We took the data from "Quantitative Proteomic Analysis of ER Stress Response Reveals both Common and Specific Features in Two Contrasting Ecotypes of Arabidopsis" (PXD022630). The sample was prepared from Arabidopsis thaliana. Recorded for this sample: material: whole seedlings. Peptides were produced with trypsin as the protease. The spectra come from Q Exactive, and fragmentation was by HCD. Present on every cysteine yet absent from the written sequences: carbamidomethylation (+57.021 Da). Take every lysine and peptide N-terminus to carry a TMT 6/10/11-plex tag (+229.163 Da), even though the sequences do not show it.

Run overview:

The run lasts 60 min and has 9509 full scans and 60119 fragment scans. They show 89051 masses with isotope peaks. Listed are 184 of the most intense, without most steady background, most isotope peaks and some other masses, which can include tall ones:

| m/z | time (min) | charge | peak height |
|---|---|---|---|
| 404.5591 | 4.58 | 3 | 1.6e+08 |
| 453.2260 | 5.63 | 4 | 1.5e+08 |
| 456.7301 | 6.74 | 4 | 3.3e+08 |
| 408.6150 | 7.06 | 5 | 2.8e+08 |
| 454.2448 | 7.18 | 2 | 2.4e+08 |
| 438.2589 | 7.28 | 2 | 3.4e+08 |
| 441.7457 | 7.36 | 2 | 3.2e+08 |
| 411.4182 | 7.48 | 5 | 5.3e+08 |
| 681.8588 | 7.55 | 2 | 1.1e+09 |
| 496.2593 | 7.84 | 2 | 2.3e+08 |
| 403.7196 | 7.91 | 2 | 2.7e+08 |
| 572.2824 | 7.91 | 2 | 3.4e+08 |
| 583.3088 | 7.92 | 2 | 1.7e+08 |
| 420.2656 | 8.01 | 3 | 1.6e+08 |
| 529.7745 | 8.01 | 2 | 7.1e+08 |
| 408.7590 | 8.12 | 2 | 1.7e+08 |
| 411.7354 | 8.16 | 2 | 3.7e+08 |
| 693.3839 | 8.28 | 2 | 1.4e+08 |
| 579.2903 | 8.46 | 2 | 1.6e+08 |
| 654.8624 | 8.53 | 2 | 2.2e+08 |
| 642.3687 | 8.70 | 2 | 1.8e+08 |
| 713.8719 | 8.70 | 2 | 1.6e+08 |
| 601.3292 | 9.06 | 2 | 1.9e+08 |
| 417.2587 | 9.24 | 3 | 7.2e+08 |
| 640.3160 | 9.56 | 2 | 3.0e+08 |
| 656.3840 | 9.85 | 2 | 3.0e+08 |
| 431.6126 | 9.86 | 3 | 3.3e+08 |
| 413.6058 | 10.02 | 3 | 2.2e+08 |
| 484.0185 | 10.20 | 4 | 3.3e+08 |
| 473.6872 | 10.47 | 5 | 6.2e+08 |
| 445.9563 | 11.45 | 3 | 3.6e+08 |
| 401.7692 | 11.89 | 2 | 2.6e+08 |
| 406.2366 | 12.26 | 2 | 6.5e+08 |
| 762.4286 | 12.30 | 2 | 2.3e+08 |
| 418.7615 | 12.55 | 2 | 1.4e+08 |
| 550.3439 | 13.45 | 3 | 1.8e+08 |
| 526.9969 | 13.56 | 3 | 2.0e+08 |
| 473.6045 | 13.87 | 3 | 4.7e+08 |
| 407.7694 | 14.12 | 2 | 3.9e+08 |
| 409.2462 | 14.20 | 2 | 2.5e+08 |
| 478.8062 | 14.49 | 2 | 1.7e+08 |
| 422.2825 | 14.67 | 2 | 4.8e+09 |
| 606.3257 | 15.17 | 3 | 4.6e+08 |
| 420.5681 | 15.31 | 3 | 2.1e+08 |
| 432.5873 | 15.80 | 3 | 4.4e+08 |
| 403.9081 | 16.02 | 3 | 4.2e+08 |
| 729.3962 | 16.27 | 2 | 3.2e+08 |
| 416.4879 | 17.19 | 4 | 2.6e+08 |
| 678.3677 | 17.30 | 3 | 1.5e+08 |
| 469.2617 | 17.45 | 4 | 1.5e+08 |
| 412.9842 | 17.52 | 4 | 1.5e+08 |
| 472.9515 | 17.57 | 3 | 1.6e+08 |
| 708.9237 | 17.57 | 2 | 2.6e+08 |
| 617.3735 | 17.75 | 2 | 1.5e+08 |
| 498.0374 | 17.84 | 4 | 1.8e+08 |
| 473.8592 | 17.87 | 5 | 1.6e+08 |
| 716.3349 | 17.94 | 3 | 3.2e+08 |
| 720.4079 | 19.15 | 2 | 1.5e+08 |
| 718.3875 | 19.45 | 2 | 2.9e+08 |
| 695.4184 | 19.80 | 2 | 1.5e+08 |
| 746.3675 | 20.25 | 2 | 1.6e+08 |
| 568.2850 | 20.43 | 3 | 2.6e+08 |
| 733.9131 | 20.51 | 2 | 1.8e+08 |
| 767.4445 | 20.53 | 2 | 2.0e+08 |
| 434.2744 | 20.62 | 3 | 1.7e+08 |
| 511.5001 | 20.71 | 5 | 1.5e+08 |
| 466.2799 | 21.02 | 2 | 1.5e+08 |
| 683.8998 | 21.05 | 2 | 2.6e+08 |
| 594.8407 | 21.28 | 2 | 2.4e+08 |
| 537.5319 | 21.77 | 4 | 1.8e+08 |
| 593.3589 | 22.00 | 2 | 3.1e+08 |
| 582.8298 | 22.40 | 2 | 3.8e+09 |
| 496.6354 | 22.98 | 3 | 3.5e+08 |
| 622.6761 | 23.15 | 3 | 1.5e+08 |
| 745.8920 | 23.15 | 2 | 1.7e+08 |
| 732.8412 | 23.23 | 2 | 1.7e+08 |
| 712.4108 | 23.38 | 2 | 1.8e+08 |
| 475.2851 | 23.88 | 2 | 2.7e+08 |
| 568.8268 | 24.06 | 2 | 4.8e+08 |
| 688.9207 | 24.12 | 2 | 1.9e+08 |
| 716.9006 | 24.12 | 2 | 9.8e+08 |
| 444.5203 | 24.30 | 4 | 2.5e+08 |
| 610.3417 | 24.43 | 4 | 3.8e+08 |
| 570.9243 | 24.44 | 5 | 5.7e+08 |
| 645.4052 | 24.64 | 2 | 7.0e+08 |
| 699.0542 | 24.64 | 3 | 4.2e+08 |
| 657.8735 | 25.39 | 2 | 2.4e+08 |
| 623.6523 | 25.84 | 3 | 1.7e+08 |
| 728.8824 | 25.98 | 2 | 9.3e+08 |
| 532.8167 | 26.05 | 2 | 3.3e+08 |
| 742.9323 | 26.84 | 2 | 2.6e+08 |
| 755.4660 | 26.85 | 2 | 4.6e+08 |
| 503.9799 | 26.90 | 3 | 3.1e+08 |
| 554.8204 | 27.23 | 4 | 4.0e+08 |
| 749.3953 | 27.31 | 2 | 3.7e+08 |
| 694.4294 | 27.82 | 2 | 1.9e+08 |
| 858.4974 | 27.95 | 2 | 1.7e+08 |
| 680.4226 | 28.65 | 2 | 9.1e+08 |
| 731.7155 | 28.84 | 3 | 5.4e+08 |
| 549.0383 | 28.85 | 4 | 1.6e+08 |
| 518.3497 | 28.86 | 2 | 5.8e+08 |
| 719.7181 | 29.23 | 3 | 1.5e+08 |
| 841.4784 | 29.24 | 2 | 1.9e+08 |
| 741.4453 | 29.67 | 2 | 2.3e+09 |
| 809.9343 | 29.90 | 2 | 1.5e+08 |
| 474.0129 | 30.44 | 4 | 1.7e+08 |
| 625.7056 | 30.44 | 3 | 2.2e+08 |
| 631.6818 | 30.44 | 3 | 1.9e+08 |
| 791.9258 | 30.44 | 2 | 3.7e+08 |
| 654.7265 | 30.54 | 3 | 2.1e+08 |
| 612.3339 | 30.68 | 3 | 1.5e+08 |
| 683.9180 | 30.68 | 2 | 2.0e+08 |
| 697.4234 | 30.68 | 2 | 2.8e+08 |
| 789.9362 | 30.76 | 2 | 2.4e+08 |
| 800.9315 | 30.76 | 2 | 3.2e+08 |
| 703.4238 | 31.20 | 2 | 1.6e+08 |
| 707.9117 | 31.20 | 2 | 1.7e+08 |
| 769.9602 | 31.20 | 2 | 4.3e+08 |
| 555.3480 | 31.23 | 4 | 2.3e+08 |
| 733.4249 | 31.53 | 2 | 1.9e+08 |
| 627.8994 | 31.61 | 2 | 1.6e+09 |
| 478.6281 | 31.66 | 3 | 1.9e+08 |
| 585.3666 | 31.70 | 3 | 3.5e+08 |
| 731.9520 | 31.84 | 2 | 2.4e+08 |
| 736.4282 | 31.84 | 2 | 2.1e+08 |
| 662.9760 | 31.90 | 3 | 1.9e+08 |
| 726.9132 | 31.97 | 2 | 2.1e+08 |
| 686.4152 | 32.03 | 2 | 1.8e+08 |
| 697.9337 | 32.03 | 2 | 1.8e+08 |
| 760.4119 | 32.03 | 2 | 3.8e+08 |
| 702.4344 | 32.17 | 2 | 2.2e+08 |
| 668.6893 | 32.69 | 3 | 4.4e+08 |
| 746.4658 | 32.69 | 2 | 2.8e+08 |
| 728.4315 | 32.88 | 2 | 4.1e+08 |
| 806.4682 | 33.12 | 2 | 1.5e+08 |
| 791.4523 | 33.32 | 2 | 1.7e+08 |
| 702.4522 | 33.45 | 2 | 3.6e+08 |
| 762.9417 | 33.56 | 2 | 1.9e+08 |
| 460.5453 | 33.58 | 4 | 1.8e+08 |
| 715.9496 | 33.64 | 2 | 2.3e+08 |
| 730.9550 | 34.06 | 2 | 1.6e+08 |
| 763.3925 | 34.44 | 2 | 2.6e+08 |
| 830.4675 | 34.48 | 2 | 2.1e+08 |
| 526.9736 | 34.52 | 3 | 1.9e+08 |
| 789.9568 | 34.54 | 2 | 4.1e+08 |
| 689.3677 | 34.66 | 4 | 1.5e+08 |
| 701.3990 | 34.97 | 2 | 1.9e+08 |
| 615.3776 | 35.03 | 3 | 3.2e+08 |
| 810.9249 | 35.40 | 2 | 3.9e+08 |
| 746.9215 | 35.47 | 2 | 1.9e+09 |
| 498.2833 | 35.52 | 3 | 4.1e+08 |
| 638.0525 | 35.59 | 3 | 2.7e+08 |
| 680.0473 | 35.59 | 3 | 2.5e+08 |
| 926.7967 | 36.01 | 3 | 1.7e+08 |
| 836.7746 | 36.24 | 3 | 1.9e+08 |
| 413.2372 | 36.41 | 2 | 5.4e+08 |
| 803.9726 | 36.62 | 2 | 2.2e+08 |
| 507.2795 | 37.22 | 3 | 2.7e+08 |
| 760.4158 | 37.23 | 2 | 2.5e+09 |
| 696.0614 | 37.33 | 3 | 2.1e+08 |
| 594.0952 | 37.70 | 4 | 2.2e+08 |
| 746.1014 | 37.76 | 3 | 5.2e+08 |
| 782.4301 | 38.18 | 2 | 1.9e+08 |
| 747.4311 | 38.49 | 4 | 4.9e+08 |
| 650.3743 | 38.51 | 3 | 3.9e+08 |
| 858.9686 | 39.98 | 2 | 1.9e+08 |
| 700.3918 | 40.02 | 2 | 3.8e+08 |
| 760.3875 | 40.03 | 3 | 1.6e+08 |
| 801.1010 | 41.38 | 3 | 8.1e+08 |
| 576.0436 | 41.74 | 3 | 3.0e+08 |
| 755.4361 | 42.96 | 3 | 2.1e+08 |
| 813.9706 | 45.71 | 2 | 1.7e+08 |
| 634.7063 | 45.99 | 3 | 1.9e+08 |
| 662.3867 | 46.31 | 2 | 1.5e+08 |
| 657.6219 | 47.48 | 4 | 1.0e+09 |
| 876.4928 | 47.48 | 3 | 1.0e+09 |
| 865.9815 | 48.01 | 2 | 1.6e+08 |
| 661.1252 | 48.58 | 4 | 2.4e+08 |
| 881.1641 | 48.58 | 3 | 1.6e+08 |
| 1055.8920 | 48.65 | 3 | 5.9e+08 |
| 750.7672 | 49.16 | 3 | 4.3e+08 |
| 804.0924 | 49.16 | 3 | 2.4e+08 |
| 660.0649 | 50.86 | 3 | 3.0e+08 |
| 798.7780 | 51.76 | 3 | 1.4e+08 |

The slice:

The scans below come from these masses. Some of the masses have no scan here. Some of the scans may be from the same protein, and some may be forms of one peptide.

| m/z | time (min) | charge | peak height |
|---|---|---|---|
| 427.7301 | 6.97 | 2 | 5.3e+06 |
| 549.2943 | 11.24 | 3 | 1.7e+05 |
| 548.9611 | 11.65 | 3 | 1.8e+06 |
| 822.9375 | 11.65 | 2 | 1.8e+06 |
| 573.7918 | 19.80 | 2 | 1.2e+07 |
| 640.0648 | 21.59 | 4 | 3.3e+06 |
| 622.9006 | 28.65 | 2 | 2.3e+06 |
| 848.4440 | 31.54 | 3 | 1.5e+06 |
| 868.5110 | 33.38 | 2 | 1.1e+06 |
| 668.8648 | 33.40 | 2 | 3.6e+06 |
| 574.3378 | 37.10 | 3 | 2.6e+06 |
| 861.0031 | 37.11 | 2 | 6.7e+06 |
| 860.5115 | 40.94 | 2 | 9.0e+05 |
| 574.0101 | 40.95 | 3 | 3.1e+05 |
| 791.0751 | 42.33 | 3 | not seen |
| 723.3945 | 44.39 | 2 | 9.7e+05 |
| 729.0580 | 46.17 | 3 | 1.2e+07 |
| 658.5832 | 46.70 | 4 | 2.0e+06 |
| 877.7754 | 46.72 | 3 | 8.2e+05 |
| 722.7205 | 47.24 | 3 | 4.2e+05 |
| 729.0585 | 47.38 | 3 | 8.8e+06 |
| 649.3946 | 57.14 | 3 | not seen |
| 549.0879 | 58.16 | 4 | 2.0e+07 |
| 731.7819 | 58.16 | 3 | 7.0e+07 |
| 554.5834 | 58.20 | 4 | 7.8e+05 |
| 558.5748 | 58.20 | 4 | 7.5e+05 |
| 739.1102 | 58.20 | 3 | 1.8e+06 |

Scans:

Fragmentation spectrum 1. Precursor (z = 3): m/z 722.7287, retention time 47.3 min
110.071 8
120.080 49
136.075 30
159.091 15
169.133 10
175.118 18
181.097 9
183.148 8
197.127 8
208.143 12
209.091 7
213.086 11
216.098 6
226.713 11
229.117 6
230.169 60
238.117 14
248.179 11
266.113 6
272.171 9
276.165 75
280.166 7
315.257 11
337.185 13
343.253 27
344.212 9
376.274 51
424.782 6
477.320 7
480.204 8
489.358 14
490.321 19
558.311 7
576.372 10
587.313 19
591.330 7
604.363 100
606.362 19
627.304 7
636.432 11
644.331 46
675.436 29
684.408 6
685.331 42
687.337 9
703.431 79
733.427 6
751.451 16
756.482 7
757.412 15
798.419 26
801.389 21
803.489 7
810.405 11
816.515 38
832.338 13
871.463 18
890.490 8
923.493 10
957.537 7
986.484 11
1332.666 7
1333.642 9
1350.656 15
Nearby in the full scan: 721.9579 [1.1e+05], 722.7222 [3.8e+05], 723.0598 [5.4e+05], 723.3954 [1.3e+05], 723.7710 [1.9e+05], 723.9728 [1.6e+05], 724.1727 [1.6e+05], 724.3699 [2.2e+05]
Putative IDs: {"IFNVLGE[-18.0106]PVDNLGPVDTR": 0.80, "IFNVLGEPVD[-18.0106]NLGPVDTR": 0.05, "none of these": 0.15}
The site of the modification is ambiguous.
From: ATP synthase subunit beta, chloroplastic (atpB, P19366)
Marked peaks for the first candidate: 604.363 is b(3)+, 703.431 is b(4)+, 276.165 is y(2)+, 230.169 is cleaved tag, 120.080 is imm(F), 644.331 is y(6)+, 816.515 is b(5)+, 675.436 is a(4)+, 343.253 is b(1)+, 587.313 is y(5)+, 490.321 is b(2)+, 175.118 is y(1)+, 871.463 is y(8)+, 757.412 is y(7)+, 1350.656 is y(13)+, 315.257 is a(1)+, 986.484 is y(9)+, 169.133 is int. PV-CO, 576.372 is a(3)+, 181.097 is int. E[-18.0106]P-CO, 1333.642 is y(13)-NH3+, 197.127 is int. PV, 209.091 is int. E[-18.0106]P, 627.304 is y(6)-NH3+, 266.113 is int. GE[-18.0106]P

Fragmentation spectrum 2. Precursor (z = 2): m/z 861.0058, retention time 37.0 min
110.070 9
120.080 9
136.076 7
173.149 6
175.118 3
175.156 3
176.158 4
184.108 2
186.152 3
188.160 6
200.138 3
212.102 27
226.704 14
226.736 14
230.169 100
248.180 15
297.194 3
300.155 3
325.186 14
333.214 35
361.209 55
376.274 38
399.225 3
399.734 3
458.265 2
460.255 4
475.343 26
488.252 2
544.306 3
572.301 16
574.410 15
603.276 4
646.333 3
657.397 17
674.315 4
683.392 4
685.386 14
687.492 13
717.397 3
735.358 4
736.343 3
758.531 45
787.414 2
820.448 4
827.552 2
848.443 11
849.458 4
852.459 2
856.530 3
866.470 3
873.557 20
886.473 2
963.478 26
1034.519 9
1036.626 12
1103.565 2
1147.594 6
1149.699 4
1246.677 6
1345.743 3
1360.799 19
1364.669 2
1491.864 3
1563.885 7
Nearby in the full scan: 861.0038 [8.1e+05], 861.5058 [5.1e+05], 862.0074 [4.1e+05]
Putative IDs: {"MPNIYN[+0.9840]ALVVK": 0.99}
From: ATP synthase subunit beta, chloroplastic (atpB, P19366)
Marked peaks: 230.169 is cleaved tag, 361.209 is b(1)+, 758.531 is y(5)+, 376.274 is y(1)+, 333.214 is a(1)+, 212.102 is int. PN, 963.478 is b(6)+, 475.343 is y(2)+, 873.557 is y(6)+, 1360.799 is y(10)+, 657.397 is a(4)+, 572.301 is b(3)+, 574.410 is y(3)+, 685.386 is b(4)+, 325.186 is int. PNI, 687.492 is y(4)+, 1036.626 is y(7)+, 848.443 is b(5)+, 1034.519 is b(7)+, 136.076 is imm(Y), 1147.594 is b(8)+, 1246.677 is b(9)+, 674.315 is int. PNIYN[+0.9840]A, 820.448 is a(5)+, 1149.699 is y(8)+, 603.276 is int. PNIYN[+0.9840], 849.458 is b(5)+ 13C, 544.306 is a(3)+, 300.155 is int. N[+0.9840]AL, 399.225 is int. N[+0.9840]ALV, 856.530 is y(6)-NH3+, 1345.743 is b(10)+, 458.265 is b(2)+, 184.108 is int. PN-CO, 488.252 is int. PNIY

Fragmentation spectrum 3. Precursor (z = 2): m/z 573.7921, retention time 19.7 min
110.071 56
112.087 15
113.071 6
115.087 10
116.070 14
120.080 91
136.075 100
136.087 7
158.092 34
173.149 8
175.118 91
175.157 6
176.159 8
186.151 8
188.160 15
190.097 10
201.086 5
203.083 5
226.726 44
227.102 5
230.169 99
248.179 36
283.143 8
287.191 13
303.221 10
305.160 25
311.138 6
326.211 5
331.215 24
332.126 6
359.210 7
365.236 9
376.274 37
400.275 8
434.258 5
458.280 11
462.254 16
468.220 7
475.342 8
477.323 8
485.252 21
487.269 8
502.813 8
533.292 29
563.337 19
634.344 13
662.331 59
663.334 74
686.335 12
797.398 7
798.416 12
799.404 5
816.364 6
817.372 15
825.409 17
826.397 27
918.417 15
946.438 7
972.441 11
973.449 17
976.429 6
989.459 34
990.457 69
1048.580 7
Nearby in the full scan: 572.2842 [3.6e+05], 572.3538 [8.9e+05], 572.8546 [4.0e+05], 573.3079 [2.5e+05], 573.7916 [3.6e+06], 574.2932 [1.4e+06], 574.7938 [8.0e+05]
Putative IDs: {"TMAEYFR": 0.99}
From: ATP synthase subunit beta, chloroplastic (atpB, P19366)
Marked peaks: 136.075 is imm(Y), 230.169 is cleaved tag, 175.118 is y(1)+, 120.080 is imm(F), 662.331 is b(4)+, 158.092 is y(1)-NH3+, 533.292 is b(3)+, 305.160 is y(2)-NH3+, 331.215 is b(1)+, 485.252 is y(3)+, 462.254 is b(2)+, 112.087 is imm(R-NH3), 634.344 is a(4)+, 303.221 is a(1)+, 468.220 is y(3)-NH3+, 332.126 is int. MAE, 816.364 is y(6)+, 434.258 is a(2)+

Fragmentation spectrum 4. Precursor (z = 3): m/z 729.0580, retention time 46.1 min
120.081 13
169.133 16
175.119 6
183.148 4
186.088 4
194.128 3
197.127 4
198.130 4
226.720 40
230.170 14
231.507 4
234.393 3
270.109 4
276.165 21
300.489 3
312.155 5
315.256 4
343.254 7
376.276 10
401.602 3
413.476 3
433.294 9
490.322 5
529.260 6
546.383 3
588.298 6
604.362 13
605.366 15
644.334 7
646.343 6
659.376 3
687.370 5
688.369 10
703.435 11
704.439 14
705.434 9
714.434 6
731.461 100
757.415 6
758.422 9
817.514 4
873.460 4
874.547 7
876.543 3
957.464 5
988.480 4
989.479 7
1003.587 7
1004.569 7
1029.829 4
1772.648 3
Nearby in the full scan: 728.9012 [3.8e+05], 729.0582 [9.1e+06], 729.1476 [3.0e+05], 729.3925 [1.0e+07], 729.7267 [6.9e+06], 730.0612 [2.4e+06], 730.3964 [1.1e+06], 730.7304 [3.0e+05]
Putative IDs: {"IFN[+0.9840]VLGEPVDNLGPVDTR": 0.90}
From: ATP synthase subunit beta, chloroplastic (atpB, P19366)
Marked peaks: 276.165 is y(2)+, 605.366 is b(3)+, 704.439 is b(4)+, 230.170 is cleaved tag, 120.081 is imm(F), 705.434 is b(4)+ 13C, 1003.587 is b(7)+, 644.334 is y(6)+, 343.254 is b(1)+, 874.547 is b(6)+, 757.415 is y(7)+, 175.119 is y(1)+, 312.155 is int. PVD, 687.370 is b(4)-NH3+, 490.322 is b(2)+, 817.514 is b(5)+, 315.256 is a(1)+

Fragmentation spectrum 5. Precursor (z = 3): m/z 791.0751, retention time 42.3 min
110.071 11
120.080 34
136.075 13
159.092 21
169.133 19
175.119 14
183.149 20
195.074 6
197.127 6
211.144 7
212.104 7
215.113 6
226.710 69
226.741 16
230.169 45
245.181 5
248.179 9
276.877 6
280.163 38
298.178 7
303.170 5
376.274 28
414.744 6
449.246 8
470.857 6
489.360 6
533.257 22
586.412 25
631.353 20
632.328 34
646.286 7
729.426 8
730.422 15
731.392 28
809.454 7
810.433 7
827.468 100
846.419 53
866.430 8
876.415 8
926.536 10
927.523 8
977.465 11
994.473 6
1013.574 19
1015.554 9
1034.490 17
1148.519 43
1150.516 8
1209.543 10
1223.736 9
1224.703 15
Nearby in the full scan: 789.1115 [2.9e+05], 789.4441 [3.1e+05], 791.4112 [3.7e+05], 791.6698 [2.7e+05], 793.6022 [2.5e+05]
Putative IDs: {"GMDVVDMGNPLSVPVGGATLGR": 0.99}
From: ATP synthase subunit beta, chloroplastic (atpB, P19366)
Marked peaks: 827.468 is y(9)+, 846.419 is b(6)+, 230.169 is cleaved tag, 1148.519 is b(9)+, 280.163 is int. PLS-H2O, 632.328 is b(4)+, 731.392 is b(5)+, 533.257 is b(3)+, 631.353 is y(7)+, 183.149 is int. PL-CO, 1013.574 is y(11)+, 169.133 is int. VP-CO, 1034.490 is b(8)+, 730.422 is y(8)+, 175.119 is y(1)+, 977.465 is b(7)+, 926.536 is y(10)+, 1223.736 is y(13)+, 809.454 is y(9)-H2O+, 212.104 is int. NP, 211.144 is int. PL, 810.433 is y(9)-NH3+, 298.178 is int. PLS, 197.127 is int. VP, 215.113 is y(2)-NH3+

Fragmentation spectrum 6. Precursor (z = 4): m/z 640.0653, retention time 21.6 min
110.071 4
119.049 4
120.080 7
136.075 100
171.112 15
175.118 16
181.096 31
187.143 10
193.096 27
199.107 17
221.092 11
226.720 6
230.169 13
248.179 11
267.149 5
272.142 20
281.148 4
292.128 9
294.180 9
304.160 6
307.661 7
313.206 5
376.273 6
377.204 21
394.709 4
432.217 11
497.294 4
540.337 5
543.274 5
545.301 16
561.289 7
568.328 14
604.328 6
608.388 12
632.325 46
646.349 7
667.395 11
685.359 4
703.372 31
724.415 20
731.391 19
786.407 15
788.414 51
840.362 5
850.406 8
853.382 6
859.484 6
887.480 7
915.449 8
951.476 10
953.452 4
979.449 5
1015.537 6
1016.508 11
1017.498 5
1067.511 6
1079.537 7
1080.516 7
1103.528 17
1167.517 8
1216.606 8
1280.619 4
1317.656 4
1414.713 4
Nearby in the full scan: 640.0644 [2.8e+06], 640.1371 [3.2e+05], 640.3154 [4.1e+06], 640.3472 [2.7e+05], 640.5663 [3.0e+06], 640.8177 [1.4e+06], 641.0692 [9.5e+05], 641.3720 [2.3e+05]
Putative IDs: {"M[+15.9949]PSAVGYQPTLSTEM[+15.9949]GTLQER": 0.99}
From: ATP synthase subunit beta, chloroplastic (atpB, P19366)
Marked peaks: 136.075 is imm(Y), 788.414 is b(6)+, 632.325 is b(4)+, 703.372 is y(6)+, 181.096 is int. PT-H2O, 193.096 is int. GY-CO, 377.204 is b(1)+, 724.415 is b(6)-CH4SO+, 731.391 is b(5)+, 1103.528 is y(10)-CH4SO+, 199.107 is int. PT, 175.118 is y(1)+, 545.301 is y(4)+, 171.112 is int. AV, 786.407 is y(7)-CH4SO+, 568.328 is b(4)-CH4SO+, 230.169 is cleaved tag, 1016.508 is y(9)-CH4SO+, 432.217 is y(3)+, 667.395 is b(5)-CH4SO+, 221.092 is int. GY, 951.476 is b(7)+, 292.128 is int. YQ, 915.449 is y(8)-CH4SO+, 850.406 is y(7)+, 1167.517 is y(10)+, 1216.606 is y(11)-CH4SO+, 561.289 is b(3)+, 1079.537 is b(8)+, 646.349 is y(5)+, 887.480 is b(7)-CH4SO+, 304.160 is y(2)+, 604.328 is a(4)+, 1015.537 is b(8)-CH4SO+, 1017.498 is y(9)-CH4SO+ 13C, 543.274 is b(3)-H2O+, 979.449 is y(8)+, 497.294 is b(3)-CH4SO+, 685.359 is y(6)-H2O+, 1317.656 is y(12)-CH4SO+, 1280.619 is y(11)+, 1414.713 is y(13)-CH4SO+

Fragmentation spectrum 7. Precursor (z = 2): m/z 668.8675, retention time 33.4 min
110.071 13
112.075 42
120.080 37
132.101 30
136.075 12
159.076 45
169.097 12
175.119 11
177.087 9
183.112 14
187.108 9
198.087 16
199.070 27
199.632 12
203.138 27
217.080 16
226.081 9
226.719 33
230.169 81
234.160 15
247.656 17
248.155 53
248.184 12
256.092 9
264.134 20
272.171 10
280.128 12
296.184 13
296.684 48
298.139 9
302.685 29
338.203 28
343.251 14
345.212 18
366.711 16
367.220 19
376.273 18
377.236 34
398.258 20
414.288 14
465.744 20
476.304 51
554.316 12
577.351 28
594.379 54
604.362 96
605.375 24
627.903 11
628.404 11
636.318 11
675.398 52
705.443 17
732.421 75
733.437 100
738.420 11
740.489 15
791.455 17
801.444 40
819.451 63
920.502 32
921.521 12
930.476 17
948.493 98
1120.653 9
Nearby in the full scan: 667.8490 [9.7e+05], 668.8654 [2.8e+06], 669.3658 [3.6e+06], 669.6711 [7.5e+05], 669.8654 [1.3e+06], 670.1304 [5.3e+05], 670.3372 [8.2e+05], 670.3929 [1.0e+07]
Putative IDs: {"FVQAGSEVSAL": 0.99}
From: ATP synthase subunit beta, chloroplastic (atpB, P19366)
Marked peaks: 948.493 is b(7)+, 604.362 is b(3)+, 230.169 is cleaved tag, 732.421 is b(5)+, 819.451 is b(6)+, 675.398 is b(4)+, 476.304 is b(2)+, 801.444 is b(6)-H2O+, 120.080 is imm(F), 377.236 is b(1)+, 920.502 is a(7)+, 132.101 is y(1)+, 203.138 is y(2)+, 605.375 is b(3)+ 13C, 791.455 is a(6)+, 930.476 is b(7)-H2O+

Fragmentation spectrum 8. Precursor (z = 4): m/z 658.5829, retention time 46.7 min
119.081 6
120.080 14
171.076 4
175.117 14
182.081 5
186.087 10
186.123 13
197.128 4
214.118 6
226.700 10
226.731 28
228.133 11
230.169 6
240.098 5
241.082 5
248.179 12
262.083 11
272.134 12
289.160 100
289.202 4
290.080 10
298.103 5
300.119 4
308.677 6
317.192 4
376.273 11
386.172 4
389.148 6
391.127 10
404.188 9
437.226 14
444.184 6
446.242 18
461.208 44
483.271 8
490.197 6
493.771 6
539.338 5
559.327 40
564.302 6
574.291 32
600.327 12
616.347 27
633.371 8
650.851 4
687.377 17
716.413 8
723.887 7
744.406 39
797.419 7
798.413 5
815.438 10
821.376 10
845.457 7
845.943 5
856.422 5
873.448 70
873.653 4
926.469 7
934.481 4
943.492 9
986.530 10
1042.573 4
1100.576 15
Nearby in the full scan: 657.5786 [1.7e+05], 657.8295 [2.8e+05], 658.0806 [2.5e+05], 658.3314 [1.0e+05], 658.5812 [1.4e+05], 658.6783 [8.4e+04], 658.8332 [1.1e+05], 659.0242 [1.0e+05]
Putative IDs: {"DTLGQEINVTCEVQQLLGN[+0.9840]NR": 0.98}
From: ATP synthase subunit beta, chloroplastic (atpB, P19366)
Marked peaks: 289.160 is y(2)+, 873.448 is b(6)+, 461.208 is y(4)+, 559.327 is b(3)+, 744.406 is b(5)+, 574.291 is y(5)+, 616.347 is b(4)+, 446.242 is b(2)+, 687.377 is y(6)+, 1100.576 is b(8)+, 175.117 is y(1)+, 186.123 is int. NV-CO, 272.134 is y(2)-NH3+, 228.133 is int. IN, 262.083 is int. TC, 815.438 is y(7)+, 986.530 is b(7)+, 186.087 is int. GQ, 290.080 is int. CE, 391.127 is int. TCE, 404.188 is y(3)+, 943.492 is y(8)+, 716.413 is a(5)+, 845.457 is a(6)+, 926.469 is y(8)-NH3+, 214.118 is int. NV, 230.169 is cleaved tag, 389.148 is int. CEV, 490.197 is int. VTCE, 444.184 is y(4)-NH3+, 798.413 is y(7)-NH3+, 856.422 is b(6)-NH3+, 386.172 is y(3)-H2O+

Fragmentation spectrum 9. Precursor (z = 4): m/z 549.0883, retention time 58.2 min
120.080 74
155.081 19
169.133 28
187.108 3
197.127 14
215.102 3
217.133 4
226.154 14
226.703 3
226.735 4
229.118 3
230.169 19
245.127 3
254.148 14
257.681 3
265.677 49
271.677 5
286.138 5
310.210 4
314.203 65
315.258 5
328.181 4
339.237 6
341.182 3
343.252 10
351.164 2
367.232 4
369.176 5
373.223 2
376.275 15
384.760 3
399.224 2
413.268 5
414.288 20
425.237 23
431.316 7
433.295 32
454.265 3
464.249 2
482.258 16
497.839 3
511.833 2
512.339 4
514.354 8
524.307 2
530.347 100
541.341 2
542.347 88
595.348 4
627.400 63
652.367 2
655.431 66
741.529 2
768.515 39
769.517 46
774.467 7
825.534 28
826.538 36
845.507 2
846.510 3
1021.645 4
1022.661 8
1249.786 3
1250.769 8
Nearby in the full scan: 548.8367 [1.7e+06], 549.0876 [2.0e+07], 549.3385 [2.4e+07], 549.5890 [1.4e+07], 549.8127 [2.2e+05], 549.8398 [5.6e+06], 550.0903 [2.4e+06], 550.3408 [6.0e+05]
Putative IDs: {"IAQIIGPVLDVAFPPGK": 0.99}
From: ATP synthase subunit beta, chloroplastic (atpB, P19366)
Marked peaks: 530.347 is y(3)+, 542.347 is b(3)+, 120.080 is imm(F), 655.431 is b(4)+, 314.203 is y(4)++, 627.400 is y(4)+, 265.677 is y(3)++, 768.515 is b(5)+, 433.295 is y(2)+, 825.534 is b(6)+, 169.133 is int. PV-CO, 425.237 is int. PVLD, 414.288 is b(2)+, 230.169 is cleaved tag, 155.081 is int. GP, 376.275 is y(1)+, 197.127 is int. PV, 254.148 is int. GPV, 343.252 is b(1)+, 514.354 is a(3)+, 774.467 is y(5)+, 286.138 is int. DVA, 315.258 is a(1)+, 367.232 is int. IGPV, 595.348 is int. PVLDVA, 310.210 is int. PVL, 217.133 is int. FP-CO, 328.181 is int. VLD, 512.339 is y(3)-H2O+, 215.102 is int. DV, 187.108 is int. DV-CO, 229.118 is int. LD, 245.127 is int. FP, 399.224 is int. LDVA, 524.307 is int. PVLDV, 845.507 is y(6)+

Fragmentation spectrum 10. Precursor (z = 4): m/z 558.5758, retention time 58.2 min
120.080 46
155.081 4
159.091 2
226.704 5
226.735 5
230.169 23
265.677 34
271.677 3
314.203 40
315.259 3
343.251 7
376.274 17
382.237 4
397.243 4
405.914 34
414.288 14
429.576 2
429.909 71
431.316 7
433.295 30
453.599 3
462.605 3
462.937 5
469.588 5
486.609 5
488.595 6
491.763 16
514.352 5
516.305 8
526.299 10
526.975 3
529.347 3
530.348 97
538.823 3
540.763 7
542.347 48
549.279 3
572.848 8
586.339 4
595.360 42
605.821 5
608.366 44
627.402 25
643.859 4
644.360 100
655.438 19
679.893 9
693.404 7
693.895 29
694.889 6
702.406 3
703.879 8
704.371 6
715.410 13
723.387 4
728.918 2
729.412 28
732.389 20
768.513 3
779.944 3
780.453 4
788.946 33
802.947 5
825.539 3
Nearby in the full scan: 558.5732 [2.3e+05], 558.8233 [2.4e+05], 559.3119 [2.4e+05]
Relative to scan 9, the neutral mass is about 37.95 Da heavier. Shared peaks include scan 9's b(5)+, b(6)+, y(1)+, y(2)+, y(3)+, y(3)++, y(4)+ and y(4)++.
Putative IDs: {"IAQIIGPVLDVAFPPGK with a calcium ion in place of two protons (+37.947 Da); the site is not settled": 0.90}
From: ATP synthase subunit beta, chloroplastic (atpB, P19366)
Marked peaks: 530.348 is y(3)+, 542.347 is b(3)+, 120.080 is imm(F), 314.203 is y(4)++, 265.677 is y(3)++, 433.295 is y(2)+, 627.402 is y(4)+, 230.169 is cleaved tag, 732.389 is y(12)++, 655.438 is b(4)+, 376.274 is y(1)+, 414.288 is b(2)+, 703.879 is y(11)++, 343.251 is b(1)+, 540.763 is y(8)-NH3++, 704.371 is y(11)++ 13C, 514.352 is a(3)+, 605.821 is y(9)++, 723.387 is y(12)-H2O++, 155.081 is int. GP, 315.259 is a(1)+, 549.279 is y(8)++, 825.539 is b(6)+, 768.513 is b(5)+

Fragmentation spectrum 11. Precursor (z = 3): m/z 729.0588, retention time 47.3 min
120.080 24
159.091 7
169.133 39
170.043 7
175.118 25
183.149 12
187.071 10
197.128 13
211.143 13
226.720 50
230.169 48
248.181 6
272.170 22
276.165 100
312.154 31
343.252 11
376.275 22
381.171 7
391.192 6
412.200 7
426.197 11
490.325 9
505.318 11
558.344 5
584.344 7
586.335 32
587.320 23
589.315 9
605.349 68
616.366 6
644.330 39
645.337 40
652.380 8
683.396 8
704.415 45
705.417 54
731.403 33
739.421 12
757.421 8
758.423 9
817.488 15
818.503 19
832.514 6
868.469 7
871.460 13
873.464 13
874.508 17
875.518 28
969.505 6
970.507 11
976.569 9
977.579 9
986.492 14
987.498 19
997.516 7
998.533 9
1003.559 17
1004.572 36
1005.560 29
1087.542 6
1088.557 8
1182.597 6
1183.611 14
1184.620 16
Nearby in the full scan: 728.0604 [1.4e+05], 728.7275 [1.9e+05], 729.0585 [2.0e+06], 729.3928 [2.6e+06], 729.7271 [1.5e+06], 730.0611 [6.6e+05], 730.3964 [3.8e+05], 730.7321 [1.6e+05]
The same precursor as scan 4. The peaks in common include that scan's b(1)+, b(2)+, y(1)+, y(2)+, y(6)+ and y(7)+.
Putative IDs: {"IFN[+0.9840]VLGEPVDNLGPVDTR": 0.99}
From: ATP synthase subunit beta, chloroplastic (atpB, P19366)
Marked peaks: 276.165 is y(2)+, 605.349 is b(3)+, 230.169 is cleaved tag, 704.415 is b(4)+, 644.330 is y(6)+, 312.154 is int. PVD, 175.118 is y(1)+, 120.080 is imm(F), 587.320 is y(5)+, 874.508 is b(6)+, 1003.559 is b(7)+, 817.488 is b(5)+, 986.492 is y(9)+, 871.460 is y(8)+, 739.421 is y(7)-H2O+, 343.252 is b(1)+, 426.197 is int. PVDN, 490.325 is b(2)+, 757.421 is y(7)+, 391.192 is y(3)+, 1182.597 is y(11)+

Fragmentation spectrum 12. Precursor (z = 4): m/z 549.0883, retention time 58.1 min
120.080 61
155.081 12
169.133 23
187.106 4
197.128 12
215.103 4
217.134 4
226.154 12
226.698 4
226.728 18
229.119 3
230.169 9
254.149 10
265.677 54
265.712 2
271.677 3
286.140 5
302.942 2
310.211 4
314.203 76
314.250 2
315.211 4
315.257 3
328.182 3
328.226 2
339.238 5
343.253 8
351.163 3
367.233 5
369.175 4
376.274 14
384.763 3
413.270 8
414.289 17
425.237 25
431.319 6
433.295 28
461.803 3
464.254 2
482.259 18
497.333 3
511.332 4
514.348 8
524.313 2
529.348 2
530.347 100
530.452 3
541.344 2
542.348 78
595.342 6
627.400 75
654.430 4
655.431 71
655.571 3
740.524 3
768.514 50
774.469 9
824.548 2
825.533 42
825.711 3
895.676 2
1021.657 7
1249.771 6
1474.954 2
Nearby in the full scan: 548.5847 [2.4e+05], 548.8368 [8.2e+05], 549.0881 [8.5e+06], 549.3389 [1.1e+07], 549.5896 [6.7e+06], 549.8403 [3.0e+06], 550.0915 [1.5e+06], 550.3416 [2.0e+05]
The same precursor as scan 9 and at about the same time. Shared peaks include that scan's b(6)+, y(1)+, y(2)+, y(3)+, y(3)++, y(4)+, y(4)++ and y(5)+.
Putative IDs: {"IAQIIGPVLDVAFPPGK": 0.99}
From: ATP synthase subunit beta, chloroplastic (atpB, P19366)
Marked peaks: 530.347 is y(3)+, 542.348 is b(3)+, 314.203 is y(4)++, 627.400 is y(4)+, 655.431 is b(4)+, 120.080 is imm(F), 265.677 is y(3)++, 768.514 is b(5)+, 825.533 is b(6)+, 433.295 is y(2)+, 425.237 is int. PVLD, 169.133 is int. PV-CO, 414.289 is b(2)+, 376.274 is y(1)+, 155.081 is int. GP, 197.128 is int. PV, 254.149 is int. GPV, 230.169 is cleaved tag, 774.469 is y(5)+, 343.253 is b(1)+, 514.348 is a(3)+, 1021.657 is b(8)+, 595.342 is int. PVLDVA, 1249.771 is b(10)+, 286.140 is int. DVA, 367.233 is int. IGPV, 215.103 is int. DV, 310.211 is int. PVL, 187.106 is int. DV-CO, 229.119 is int. LD, 315.257 is a(1)+, 328.182 is int. VLD, 740.524 is a(5)+, 524.313 is int. PVLDV

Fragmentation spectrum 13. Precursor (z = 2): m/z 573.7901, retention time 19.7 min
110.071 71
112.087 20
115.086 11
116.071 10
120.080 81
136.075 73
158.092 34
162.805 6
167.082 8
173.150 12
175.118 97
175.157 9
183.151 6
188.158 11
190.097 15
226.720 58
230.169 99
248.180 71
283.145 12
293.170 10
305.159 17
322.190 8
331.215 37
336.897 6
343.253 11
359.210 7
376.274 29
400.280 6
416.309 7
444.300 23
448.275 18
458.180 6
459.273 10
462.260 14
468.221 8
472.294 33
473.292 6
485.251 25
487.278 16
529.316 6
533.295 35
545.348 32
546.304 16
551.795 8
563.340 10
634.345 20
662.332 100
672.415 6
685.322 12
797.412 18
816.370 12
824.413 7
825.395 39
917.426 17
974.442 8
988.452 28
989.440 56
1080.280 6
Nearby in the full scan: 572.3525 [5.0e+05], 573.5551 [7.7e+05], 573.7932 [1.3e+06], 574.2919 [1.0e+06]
Same precursor as scan 3 and at about the same time. The peaks in common include scan 3's b(1)+, b(2)+, b(3)+, b(4)+, y(1)+, y(3)+ and y(6)+.
Putative IDs: {"TMAEYFR": 0.99}
From: ATP synthase subunit beta, chloroplastic (atpB, P19366)
Marked peaks: 662.332 is b(4)+, 230.169 is cleaved tag, 175.118 is y(1)+, 120.080 is imm(F), 136.075 is imm(Y), 825.395 is b(5)+, 331.215 is b(1)+, 533.295 is b(3)+, 158.092 is y(1)-NH3+, 485.251 is y(3)+, 112.087 is imm(R-NH3), 634.345 is a(4)+, 797.412 is a(5)+, 305.159 is y(2)-NH3+, 462.260 is b(2)+, 816.370 is y(6)+, 685.322 is y(5)+, 468.221 is y(3)-NH3+, 322.190 is y(2)+

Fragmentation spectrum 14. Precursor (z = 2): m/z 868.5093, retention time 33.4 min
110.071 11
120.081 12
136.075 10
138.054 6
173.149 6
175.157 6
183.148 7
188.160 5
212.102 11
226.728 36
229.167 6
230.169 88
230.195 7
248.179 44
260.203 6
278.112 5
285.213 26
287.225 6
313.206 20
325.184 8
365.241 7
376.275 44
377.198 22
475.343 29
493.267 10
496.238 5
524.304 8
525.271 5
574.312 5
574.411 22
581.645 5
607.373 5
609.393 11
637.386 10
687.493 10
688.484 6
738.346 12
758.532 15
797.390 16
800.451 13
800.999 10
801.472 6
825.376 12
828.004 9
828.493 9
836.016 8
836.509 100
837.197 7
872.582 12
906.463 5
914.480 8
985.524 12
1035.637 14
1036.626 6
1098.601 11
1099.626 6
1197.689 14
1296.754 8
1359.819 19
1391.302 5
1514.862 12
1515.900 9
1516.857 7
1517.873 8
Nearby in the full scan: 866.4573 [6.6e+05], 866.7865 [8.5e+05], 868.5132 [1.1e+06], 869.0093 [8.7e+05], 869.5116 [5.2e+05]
Compared with scan 2, this peptide measures about 15.01 Da heavier. The peaks in common include that scan's y(1)+, y(2)+, y(3)+, y(4)+ and y(5)+.
Putative IDs: {"M[+15.9949]PNIYNALVVK": 0.99}
From: ATP synthase subunit beta, chloroplastic (atpB, P19366)
Marked peaks: 836.509 is parent-CH4SO++, 230.169 is cleaved tag, 376.275 is y(1)+, 475.343 is y(2)+, 574.411 is y(3)+, 1359.819 is y(10)+, 758.532 is y(5)+, 1035.637 is y(7)+, 1197.689 is b(9)-CH4SO+, 800.451 is b(5)-CH4SO+, 985.524 is b(7)-CH4SO+, 872.582 is y(6)+, 1098.601 is b(8)-CH4SO+, 687.493 is y(4)+, 136.075 is imm(Y), 637.386 is b(4)-CH4SO+, 914.480 is b(6)-CH4SO+, 1296.754 is b(10)-CH4SO+, 325.184 is int. PNI, 524.304 is b(3)-CH4SO+, 1036.626 is y(7)+ 13C

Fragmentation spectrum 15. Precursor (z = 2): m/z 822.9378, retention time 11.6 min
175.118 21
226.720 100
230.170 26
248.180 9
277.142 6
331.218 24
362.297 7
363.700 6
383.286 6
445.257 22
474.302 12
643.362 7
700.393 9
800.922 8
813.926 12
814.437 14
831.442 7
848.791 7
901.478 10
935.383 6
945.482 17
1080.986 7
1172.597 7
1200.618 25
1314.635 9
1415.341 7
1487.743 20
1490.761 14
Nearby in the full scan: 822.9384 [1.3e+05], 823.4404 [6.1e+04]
Putative IDs: {"TNPTTSNPEVSIR": 0.99}
From: ATP synthase subunit beta, chloroplastic (atpB, P19366)
Marked peaks: 230.170 is cleaved tag, 1200.618 is y(11)+, 331.218 is b(1)+, 445.257 is b(2)+, 175.118 is y(1)+, 945.482 is b(7)+, 814.437 is y(7)+, 813.926 is parent-H2O++, 474.302 is y(4)+, 901.478 is y(8)+, 700.393 is y(6)+, 1314.635 is y(12)+, 643.362 is b(4)+, 831.442 is b(6)+

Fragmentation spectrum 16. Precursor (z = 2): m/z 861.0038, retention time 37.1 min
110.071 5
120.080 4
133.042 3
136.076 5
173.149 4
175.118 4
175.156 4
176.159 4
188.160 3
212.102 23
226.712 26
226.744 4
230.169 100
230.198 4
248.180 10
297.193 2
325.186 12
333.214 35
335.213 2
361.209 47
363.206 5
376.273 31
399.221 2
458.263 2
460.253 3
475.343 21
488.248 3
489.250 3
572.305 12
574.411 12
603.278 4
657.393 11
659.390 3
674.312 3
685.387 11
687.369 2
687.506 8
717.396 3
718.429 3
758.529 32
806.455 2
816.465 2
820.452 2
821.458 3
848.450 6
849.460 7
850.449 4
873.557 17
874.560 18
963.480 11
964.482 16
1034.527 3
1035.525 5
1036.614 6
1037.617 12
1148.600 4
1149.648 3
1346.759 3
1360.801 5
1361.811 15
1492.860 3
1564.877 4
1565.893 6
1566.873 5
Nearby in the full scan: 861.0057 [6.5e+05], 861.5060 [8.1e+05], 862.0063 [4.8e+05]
The same precursor as scan 2 and at about the same time. Recurring here: that scan's b(7)+, y(1)+, y(2)+, y(3)+, y(5)+, y(6)+, y(7)+ and y(10)+.
Putative IDs: {"MPNIYN[+0.9840]ALVVK": 0.99}
From: ATP synthase subunit beta, chloroplastic (atpB, P19366)
Marked peaks: 230.169 is cleaved tag, 361.209 is b(1)+, 333.214 is a(1)+, 758.529 is y(5)+, 376.273 is y(1)+, 212.102 is int. PN, 475.343 is y(2)+, 874.560 is y(6)+ 13C, 873.557 is y(6)+, 574.411 is y(3)+, 325.186 is int. PNI, 572.305 is b(3)+, 963.480 is b(6)+, 685.387 is b(4)+, 657.393 is a(4)+, 849.460 is b(5)+ 13C, 848.450 is b(5)+, 1036.614 is y(7)+, 136.076 is imm(Y), 1360.801 is y(10)+, 603.278 is int. PNIYN[+0.9840], 850.449 is b(5)+ 13C2, 1034.527 is b(7)+, 674.312 is int. PNIYN[+0.9840]A, 488.248 is int. PNIY, 820.452 is a(5)+, 458.263 is b(2)+, 399.221 is int. N[+0.9840]ALV

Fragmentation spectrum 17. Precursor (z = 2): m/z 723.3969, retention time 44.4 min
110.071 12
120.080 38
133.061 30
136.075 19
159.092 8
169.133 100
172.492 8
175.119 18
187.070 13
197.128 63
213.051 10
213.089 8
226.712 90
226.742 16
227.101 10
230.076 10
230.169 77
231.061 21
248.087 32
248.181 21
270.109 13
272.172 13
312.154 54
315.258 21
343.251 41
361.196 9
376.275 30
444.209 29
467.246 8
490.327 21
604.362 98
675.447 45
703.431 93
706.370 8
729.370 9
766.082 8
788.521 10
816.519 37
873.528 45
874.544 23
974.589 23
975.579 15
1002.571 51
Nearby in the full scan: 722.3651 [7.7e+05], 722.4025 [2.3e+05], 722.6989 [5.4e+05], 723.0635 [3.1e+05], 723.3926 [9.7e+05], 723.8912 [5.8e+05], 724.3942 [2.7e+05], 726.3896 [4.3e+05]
Putative IDs: {"IFNVLGEPVDN": 0.90}
From: ATP synthase subunit beta, chloroplastic (atpB, P19366)
Marked peaks: 169.133 is int. PV-CO, 604.362 is b(3)+, 703.431 is b(4)+, 230.169 is cleaved tag, 197.128 is int. PV, 312.154 is int. PVD, 1002.571 is b(7)+, 873.528 is b(6)+, 675.447 is a(4)+, 343.251 is b(1)+, 120.080 is imm(F), 816.519 is b(5)+, 248.087 is y(2)+, 133.061 is y(1)+, 444.209 is y(4)+, 874.544 is b(6)+ 13C, 974.589 is a(7)+, 231.061 is y(2)-NH3+, 315.258 is a(1)+, 490.327 is b(2)+, 975.579 is a(7)+ 13C, 187.070 is int. GE, 227.101 is int. EP, 788.521 is a(5)+, 230.076 is y(2)-H2O+

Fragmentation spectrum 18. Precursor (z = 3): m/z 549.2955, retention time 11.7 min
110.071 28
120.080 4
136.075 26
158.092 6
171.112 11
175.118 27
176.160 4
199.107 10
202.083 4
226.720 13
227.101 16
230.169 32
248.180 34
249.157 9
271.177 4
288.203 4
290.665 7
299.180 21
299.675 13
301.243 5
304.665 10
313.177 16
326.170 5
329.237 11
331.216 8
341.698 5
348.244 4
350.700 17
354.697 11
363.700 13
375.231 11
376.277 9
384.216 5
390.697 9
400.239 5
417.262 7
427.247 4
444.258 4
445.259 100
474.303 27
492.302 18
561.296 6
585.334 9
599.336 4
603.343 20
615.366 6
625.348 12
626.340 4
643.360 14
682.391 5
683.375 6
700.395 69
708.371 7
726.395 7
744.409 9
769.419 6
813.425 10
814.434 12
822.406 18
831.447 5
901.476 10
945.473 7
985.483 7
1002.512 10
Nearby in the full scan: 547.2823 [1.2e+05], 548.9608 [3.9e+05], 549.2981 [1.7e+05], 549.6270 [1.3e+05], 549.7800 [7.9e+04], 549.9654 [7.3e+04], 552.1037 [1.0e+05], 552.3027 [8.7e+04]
Putative IDs: {"TNPTTSNPEVSIR at M+1": 0.99}
From: ATP synthase subunit beta, chloroplastic (atpB, P19366)
Marked peaks: 445.259 is b(2)+, 700.395 is y(6)+, 230.169 is cleaved tag, 175.118 is y(1)+, 474.303 is y(4)+, 603.343 is y(5)+, 350.700 is y(6)++, 227.101 is int. PE, 643.360 is b(4)+, 625.348 is b(4)-H2O+, 814.434 is y(7)+, 375.231 is y(3)+, 171.112 is int. PT-CO, 199.107 is int. PT, 901.476 is y(8)+, 813.425 is b(6)-H2O+, 1002.512 is y(9)+, 585.334 is y(5)-H2O+, 744.409 is b(5)+, 331.216 is b(1)+, 985.483 is y(9)-NH3+, 417.262 is a(2)+, 726.395 is b(5)-H2O+, 945.473 is b(7)+, 683.375 is y(6)-NH3+, 615.366 is a(4)+, 158.092 is y(1)-NH3+, 682.391 is y(6)-H2O+, 341.698 is y(6)-H2O++, 831.447 is b(6)+, 326.170 is int. PEV, 202.083 is int. SN, 626.340 is b(4)-NH3+, 427.247 is b(2)-H2O+, 271.177 is y(2)-NH3+, 288.203 is y(2)+

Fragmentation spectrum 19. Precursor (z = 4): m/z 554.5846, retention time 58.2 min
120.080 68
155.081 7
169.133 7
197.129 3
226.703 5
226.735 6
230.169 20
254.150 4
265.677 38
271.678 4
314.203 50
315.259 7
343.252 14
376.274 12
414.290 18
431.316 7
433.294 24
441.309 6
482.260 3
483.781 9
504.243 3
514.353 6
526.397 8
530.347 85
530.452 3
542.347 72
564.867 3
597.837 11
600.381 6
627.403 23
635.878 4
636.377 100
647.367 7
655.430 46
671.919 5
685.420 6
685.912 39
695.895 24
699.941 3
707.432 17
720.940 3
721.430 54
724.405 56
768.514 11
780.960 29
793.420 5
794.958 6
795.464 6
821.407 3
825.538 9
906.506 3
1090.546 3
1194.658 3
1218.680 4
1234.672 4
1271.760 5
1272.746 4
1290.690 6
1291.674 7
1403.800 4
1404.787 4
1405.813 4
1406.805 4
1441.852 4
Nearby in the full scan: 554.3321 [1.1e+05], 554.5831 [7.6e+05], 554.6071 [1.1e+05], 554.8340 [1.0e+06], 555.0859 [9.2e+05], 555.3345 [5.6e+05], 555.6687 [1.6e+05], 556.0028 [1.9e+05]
Relative to scan 9, the neutral mass is about 21.99 Da heavier. Recurring here: that scan's b(5)+, b(6)+, y(1)+, y(2)+, y(3)+, y(3)++, y(4)+ and y(4)++.
Putative IDs: {"IAQIIGPVLDVAFPPGK plus a sodium ion in place of a proton (+21.982 Da), site not determined": 0.90}
From: ATP synthase subunit beta, chloroplastic (atpB, P19366)
Marked peaks: 530.347 is y(3)+, 542.347 is b(3)+, 120.080 is imm(F), 724.405 is y(12)++, 314.203 is y(4)++, 655.430 is b(4)+, 265.677 is y(3)++, 695.895 is y(11)++, 433.294 is y(2)+, 627.403 is y(4)+, 230.169 is cleaved tag, 414.290 is b(2)+, 343.252 is b(1)+, 376.274 is y(1)+, 597.837 is y(9)++, 768.514 is b(5)+, 825.538 is b(6)+, 169.133 is int. PV-CO, 315.259 is a(1)+, 647.367 is y(10)++, 155.081 is int. GP, 514.353 is a(3)+, 1441.852 is b(12)+, 254.150 is int. GPV, 197.129 is int. PV, 1194.658 is y(9)+

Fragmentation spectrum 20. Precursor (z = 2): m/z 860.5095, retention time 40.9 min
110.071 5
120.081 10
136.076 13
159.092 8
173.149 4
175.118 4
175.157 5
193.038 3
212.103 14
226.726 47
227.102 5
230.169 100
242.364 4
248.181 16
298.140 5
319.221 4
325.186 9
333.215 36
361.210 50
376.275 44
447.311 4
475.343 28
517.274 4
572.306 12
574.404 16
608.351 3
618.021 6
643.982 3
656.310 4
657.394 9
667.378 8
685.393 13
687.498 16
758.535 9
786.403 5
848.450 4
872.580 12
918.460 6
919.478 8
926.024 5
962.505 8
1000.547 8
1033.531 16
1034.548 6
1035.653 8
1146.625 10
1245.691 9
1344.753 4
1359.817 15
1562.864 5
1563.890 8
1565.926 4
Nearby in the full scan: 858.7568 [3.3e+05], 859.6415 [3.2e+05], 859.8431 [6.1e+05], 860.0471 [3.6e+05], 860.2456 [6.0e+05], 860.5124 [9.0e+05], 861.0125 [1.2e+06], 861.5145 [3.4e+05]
Relative to scan 16, the neutral mass is about 0.99 Da lighter. Shared peaks include scan 16's b(1)+, b(3)+, b(4)+, b(5)+, y(1)+, y(2)+, y(3)+ and y(5)+. Moved by the same mass: scan 16's b(6)+ to 962.505, b(7)+ to 1033.531, y(6)+ to 872.580, y(10)+ to 1359.817.
Putative IDs: {"MPNIYNALVVK": 0.99}
From: ATP synthase subunit beta, chloroplastic (atpB, P19366)
Marked peaks: 230.169 is cleaved tag, 361.210 is b(1)+, 376.275 is y(1)+, 333.215 is a(1)+, 475.343 is y(2)+, 687.498 is y(4)+, 574.404 is y(3)+, 1033.531 is b(7)+, 1359.817 is y(10)+, 212.103 is int. PN, 136.076 is imm(Y), 685.393 is b(4)+, 872.580 is y(6)+, 572.306 is b(3)+, 1146.625 is b(8)+, 758.535 is y(5)+, 325.186 is int. PNI, 657.394 is a(4)+, 1245.691 is b(9)+, 667.378 is b(4)-H2O+, 1035.653 is y(7)+, 962.505 is b(6)+, 1034.548 is b(7)+ 13C, 848.450 is b(5)+, 1344.753 is b(10)+

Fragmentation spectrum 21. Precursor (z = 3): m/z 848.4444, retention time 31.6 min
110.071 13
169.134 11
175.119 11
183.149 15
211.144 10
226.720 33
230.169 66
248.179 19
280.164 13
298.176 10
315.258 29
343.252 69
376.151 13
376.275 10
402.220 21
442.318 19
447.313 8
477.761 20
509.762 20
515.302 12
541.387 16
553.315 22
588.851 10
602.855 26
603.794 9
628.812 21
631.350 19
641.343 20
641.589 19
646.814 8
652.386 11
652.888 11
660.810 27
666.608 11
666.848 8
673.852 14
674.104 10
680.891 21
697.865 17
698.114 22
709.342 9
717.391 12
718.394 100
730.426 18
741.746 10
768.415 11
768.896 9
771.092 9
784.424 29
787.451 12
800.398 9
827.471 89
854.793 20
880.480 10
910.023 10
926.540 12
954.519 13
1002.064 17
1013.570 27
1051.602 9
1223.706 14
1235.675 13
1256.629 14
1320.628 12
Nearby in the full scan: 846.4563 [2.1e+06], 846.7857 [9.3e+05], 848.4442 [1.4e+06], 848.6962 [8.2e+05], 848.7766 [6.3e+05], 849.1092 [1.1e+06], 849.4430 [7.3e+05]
Compared with scan 5, the neutral mass is about 172.11 Da heavier. Recurring here: scan 5's y(1)+, y(7)+, y(8)+, y(9)+, y(10)+ and y(11)+. Shifted by that mass: that scan's b(9)+ to 1320.628 (b(10)+ here).
Putative IDs: {"RGM[+15.9949]DVVDMGNPLSVPVGGATLGR": 0.95, "RGMDVVDM[+15.9949]GNPLSVPVGGATLGR": 0.05}
The site of the modification is ambiguous.
From: ATP synthase subunit beta, chloroplastic (atpB, P19366)
Marked peaks for the first candidate: 827.471 is y(9)+, 230.169 is cleaved tag, 1013.570 is y(11)+, 660.810 is b(10)++, 509.762 is b(7)++, 631.350 is y(7)+, 730.426 is y(8)+, 1223.706 is y(13)+, 1256.629 is b(10)-CH4SO+, 954.519 is b(7)-CH4SO+, 280.164 is int. PLS-H2O, 1320.628 is b(10)+, 926.540 is y(10)+, 175.119 is y(1)+, 298.176 is int. PLS, 800.398 is b(13)-H2O++, 603.794 is b(9)++, 709.342 is b(11)++

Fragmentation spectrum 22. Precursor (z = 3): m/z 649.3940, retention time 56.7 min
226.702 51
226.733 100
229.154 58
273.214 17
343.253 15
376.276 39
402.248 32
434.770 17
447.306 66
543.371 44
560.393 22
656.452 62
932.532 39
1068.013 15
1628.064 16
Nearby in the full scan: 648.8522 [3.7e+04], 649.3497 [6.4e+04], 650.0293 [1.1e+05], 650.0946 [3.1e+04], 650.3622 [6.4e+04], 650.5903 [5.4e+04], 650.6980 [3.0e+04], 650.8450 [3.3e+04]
Putative IDs: {"TVLIM[+15.9949]ELINNIAK": 0.99}
From: ATP synthase subunit beta, chloroplastic (atpB, P19366)
Marked peaks: 447.306 is y(2)+, 656.452 is b(4)+, 543.371 is b(3)+, 376.276 is y(1)+, 932.532 is b(6)+, 560.393 is y(3)+

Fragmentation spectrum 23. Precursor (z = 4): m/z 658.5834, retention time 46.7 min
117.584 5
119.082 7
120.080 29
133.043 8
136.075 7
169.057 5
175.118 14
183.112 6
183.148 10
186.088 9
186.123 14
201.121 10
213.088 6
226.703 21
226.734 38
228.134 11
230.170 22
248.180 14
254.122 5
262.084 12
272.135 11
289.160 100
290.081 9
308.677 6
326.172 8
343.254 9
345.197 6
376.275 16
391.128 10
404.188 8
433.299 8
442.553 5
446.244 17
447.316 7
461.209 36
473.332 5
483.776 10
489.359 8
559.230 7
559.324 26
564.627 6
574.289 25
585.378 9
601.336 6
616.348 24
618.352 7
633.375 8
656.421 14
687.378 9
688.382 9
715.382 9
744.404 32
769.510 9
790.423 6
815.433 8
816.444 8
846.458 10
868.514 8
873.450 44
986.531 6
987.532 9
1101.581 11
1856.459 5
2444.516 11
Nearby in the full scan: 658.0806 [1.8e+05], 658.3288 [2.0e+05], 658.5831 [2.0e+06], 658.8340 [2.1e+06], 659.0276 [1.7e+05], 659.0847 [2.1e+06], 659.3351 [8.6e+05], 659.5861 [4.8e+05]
The same precursor as scan 8 and at about the same time. Recurring here: scan 8's b(7)+, y(1)+, y(2)+, y(3)+, y(4)+, y(5)+, y(6)+ and y(7)+.
Putative IDs: {"DTLGQEINVTCEVQQLLGN[+0.9840]NR": 0.99}
From: ATP synthase subunit beta, chloroplastic (atpB, P19366)
Marked peaks: 289.160 is y(2)+, 873.450 is b(6)+, 461.209 is y(4)+, 744.404 is b(5)+, 559.324 is b(3)+, 574.289 is y(5)+, 616.348 is b(4)+, 230.170 is cleaved tag, 446.244 is b(2)+, 175.118 is y(1)+, 262.084 is int. TC, 272.135 is y(2)-NH3+, 228.134 is int. IN, 391.128 is int. TCE, 201.121 is int. VT, 687.378 is y(6)+, 186.088 is int. GQ, 290.081 is int. CE, 816.444 is y(7)+ 13C, 404.188 is y(3)+, 133.043 is imm(C(cam)), 815.433 is y(7)+, 345.197 is b(1)+, 986.531 is b(7)+, 183.112 is int. VT-H2O

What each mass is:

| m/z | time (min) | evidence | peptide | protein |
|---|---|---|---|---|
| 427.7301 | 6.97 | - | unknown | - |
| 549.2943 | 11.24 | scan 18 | TNPTTSNPEVSIR at M+1 | atpB |
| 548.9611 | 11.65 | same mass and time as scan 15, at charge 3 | TNPTTSNPEVSIR | atpB |
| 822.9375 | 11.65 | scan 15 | TNPTTSNPEVSIR | atpB |
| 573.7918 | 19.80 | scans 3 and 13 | TMAEYFR | atpB |
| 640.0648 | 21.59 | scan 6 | M[+15.9949]PSAVGYQPTLSTEM[+15.9949]GTLQER | atpB |
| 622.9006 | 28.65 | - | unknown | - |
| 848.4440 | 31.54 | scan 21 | RGM[+15.9949]DVVDMGNPLSVPVGGATLGR (site uncertain) | atpB |
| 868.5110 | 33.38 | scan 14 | M[+15.9949]PNIYNALVVK | atpB |
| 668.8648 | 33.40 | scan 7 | FVQAGSEVSAL | atpB |
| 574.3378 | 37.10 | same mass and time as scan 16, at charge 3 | MPNIYN[+0.9840]ALVVK | atpB |
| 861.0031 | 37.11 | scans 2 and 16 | MPNIYN[+0.9840]ALVVK | atpB |
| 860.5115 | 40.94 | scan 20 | MPNIYNALVVK | atpB |
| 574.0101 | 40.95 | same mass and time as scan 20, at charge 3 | MPNIYNALVVK | atpB |
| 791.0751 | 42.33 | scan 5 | GMDVVDMGNPLSVPVGGATLGR | atpB |
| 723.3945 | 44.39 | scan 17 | IFNVLGEPVDN | atpB |
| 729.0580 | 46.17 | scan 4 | IFN[+0.9840]VLGEPVDNLGPVDTR | atpB |
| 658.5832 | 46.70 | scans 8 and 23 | DTLGQEINVTCEVQQLLGN[+0.9840]NR | atpB |
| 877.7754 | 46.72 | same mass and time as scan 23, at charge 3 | DTLGQEINVTCEVQQLLGN[+0.9840]NR | atpB |
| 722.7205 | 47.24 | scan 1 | IFNVLGE[-18.0106]PVDNLGPVDTR (site uncertain) | atpB |
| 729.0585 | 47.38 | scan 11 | IFN[+0.9840]VLGEPVDNLGPVDTR | atpB |
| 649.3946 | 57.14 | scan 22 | TVLIM[+15.9949]ELINNIAK | atpB |
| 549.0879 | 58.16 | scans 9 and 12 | IAQIIGPVLDVAFPPGK | atpB |
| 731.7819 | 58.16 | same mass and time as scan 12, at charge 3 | IAQIIGPVLDVAFPPGK | atpB |
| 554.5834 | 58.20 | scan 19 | IAQIIGPVLDVAFPPGK with a sodium ion in place of a proton (+21.982 Da); the site is not settled | atpB |
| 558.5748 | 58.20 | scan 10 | IAQIIGPVLDVAFPPGK with a calcium ion in place of two protons (+37.947 Da) (unlocalised) | atpB |
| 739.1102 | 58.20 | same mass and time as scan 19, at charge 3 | IAQIIGPVLDVAFPPGK with a sodium ion in place of a proton (+21.982 Da) (unlocalised) | atpB |

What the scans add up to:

- Scans 1, 2, 3, 4, 5, 6, 7, 8, 9, 10, 11, 12, 13, 14, 15, 16, 17, 18, 19, 20, 21, 22 and 23: 12 peptides of ATP synthase subunit beta, chloroplastic (atpB, P19366). These scans cover residues 3-15, 23-50, 53-73, 87-127, 179-191, 255-261, 278-288 and 292-312 of its 498 residues.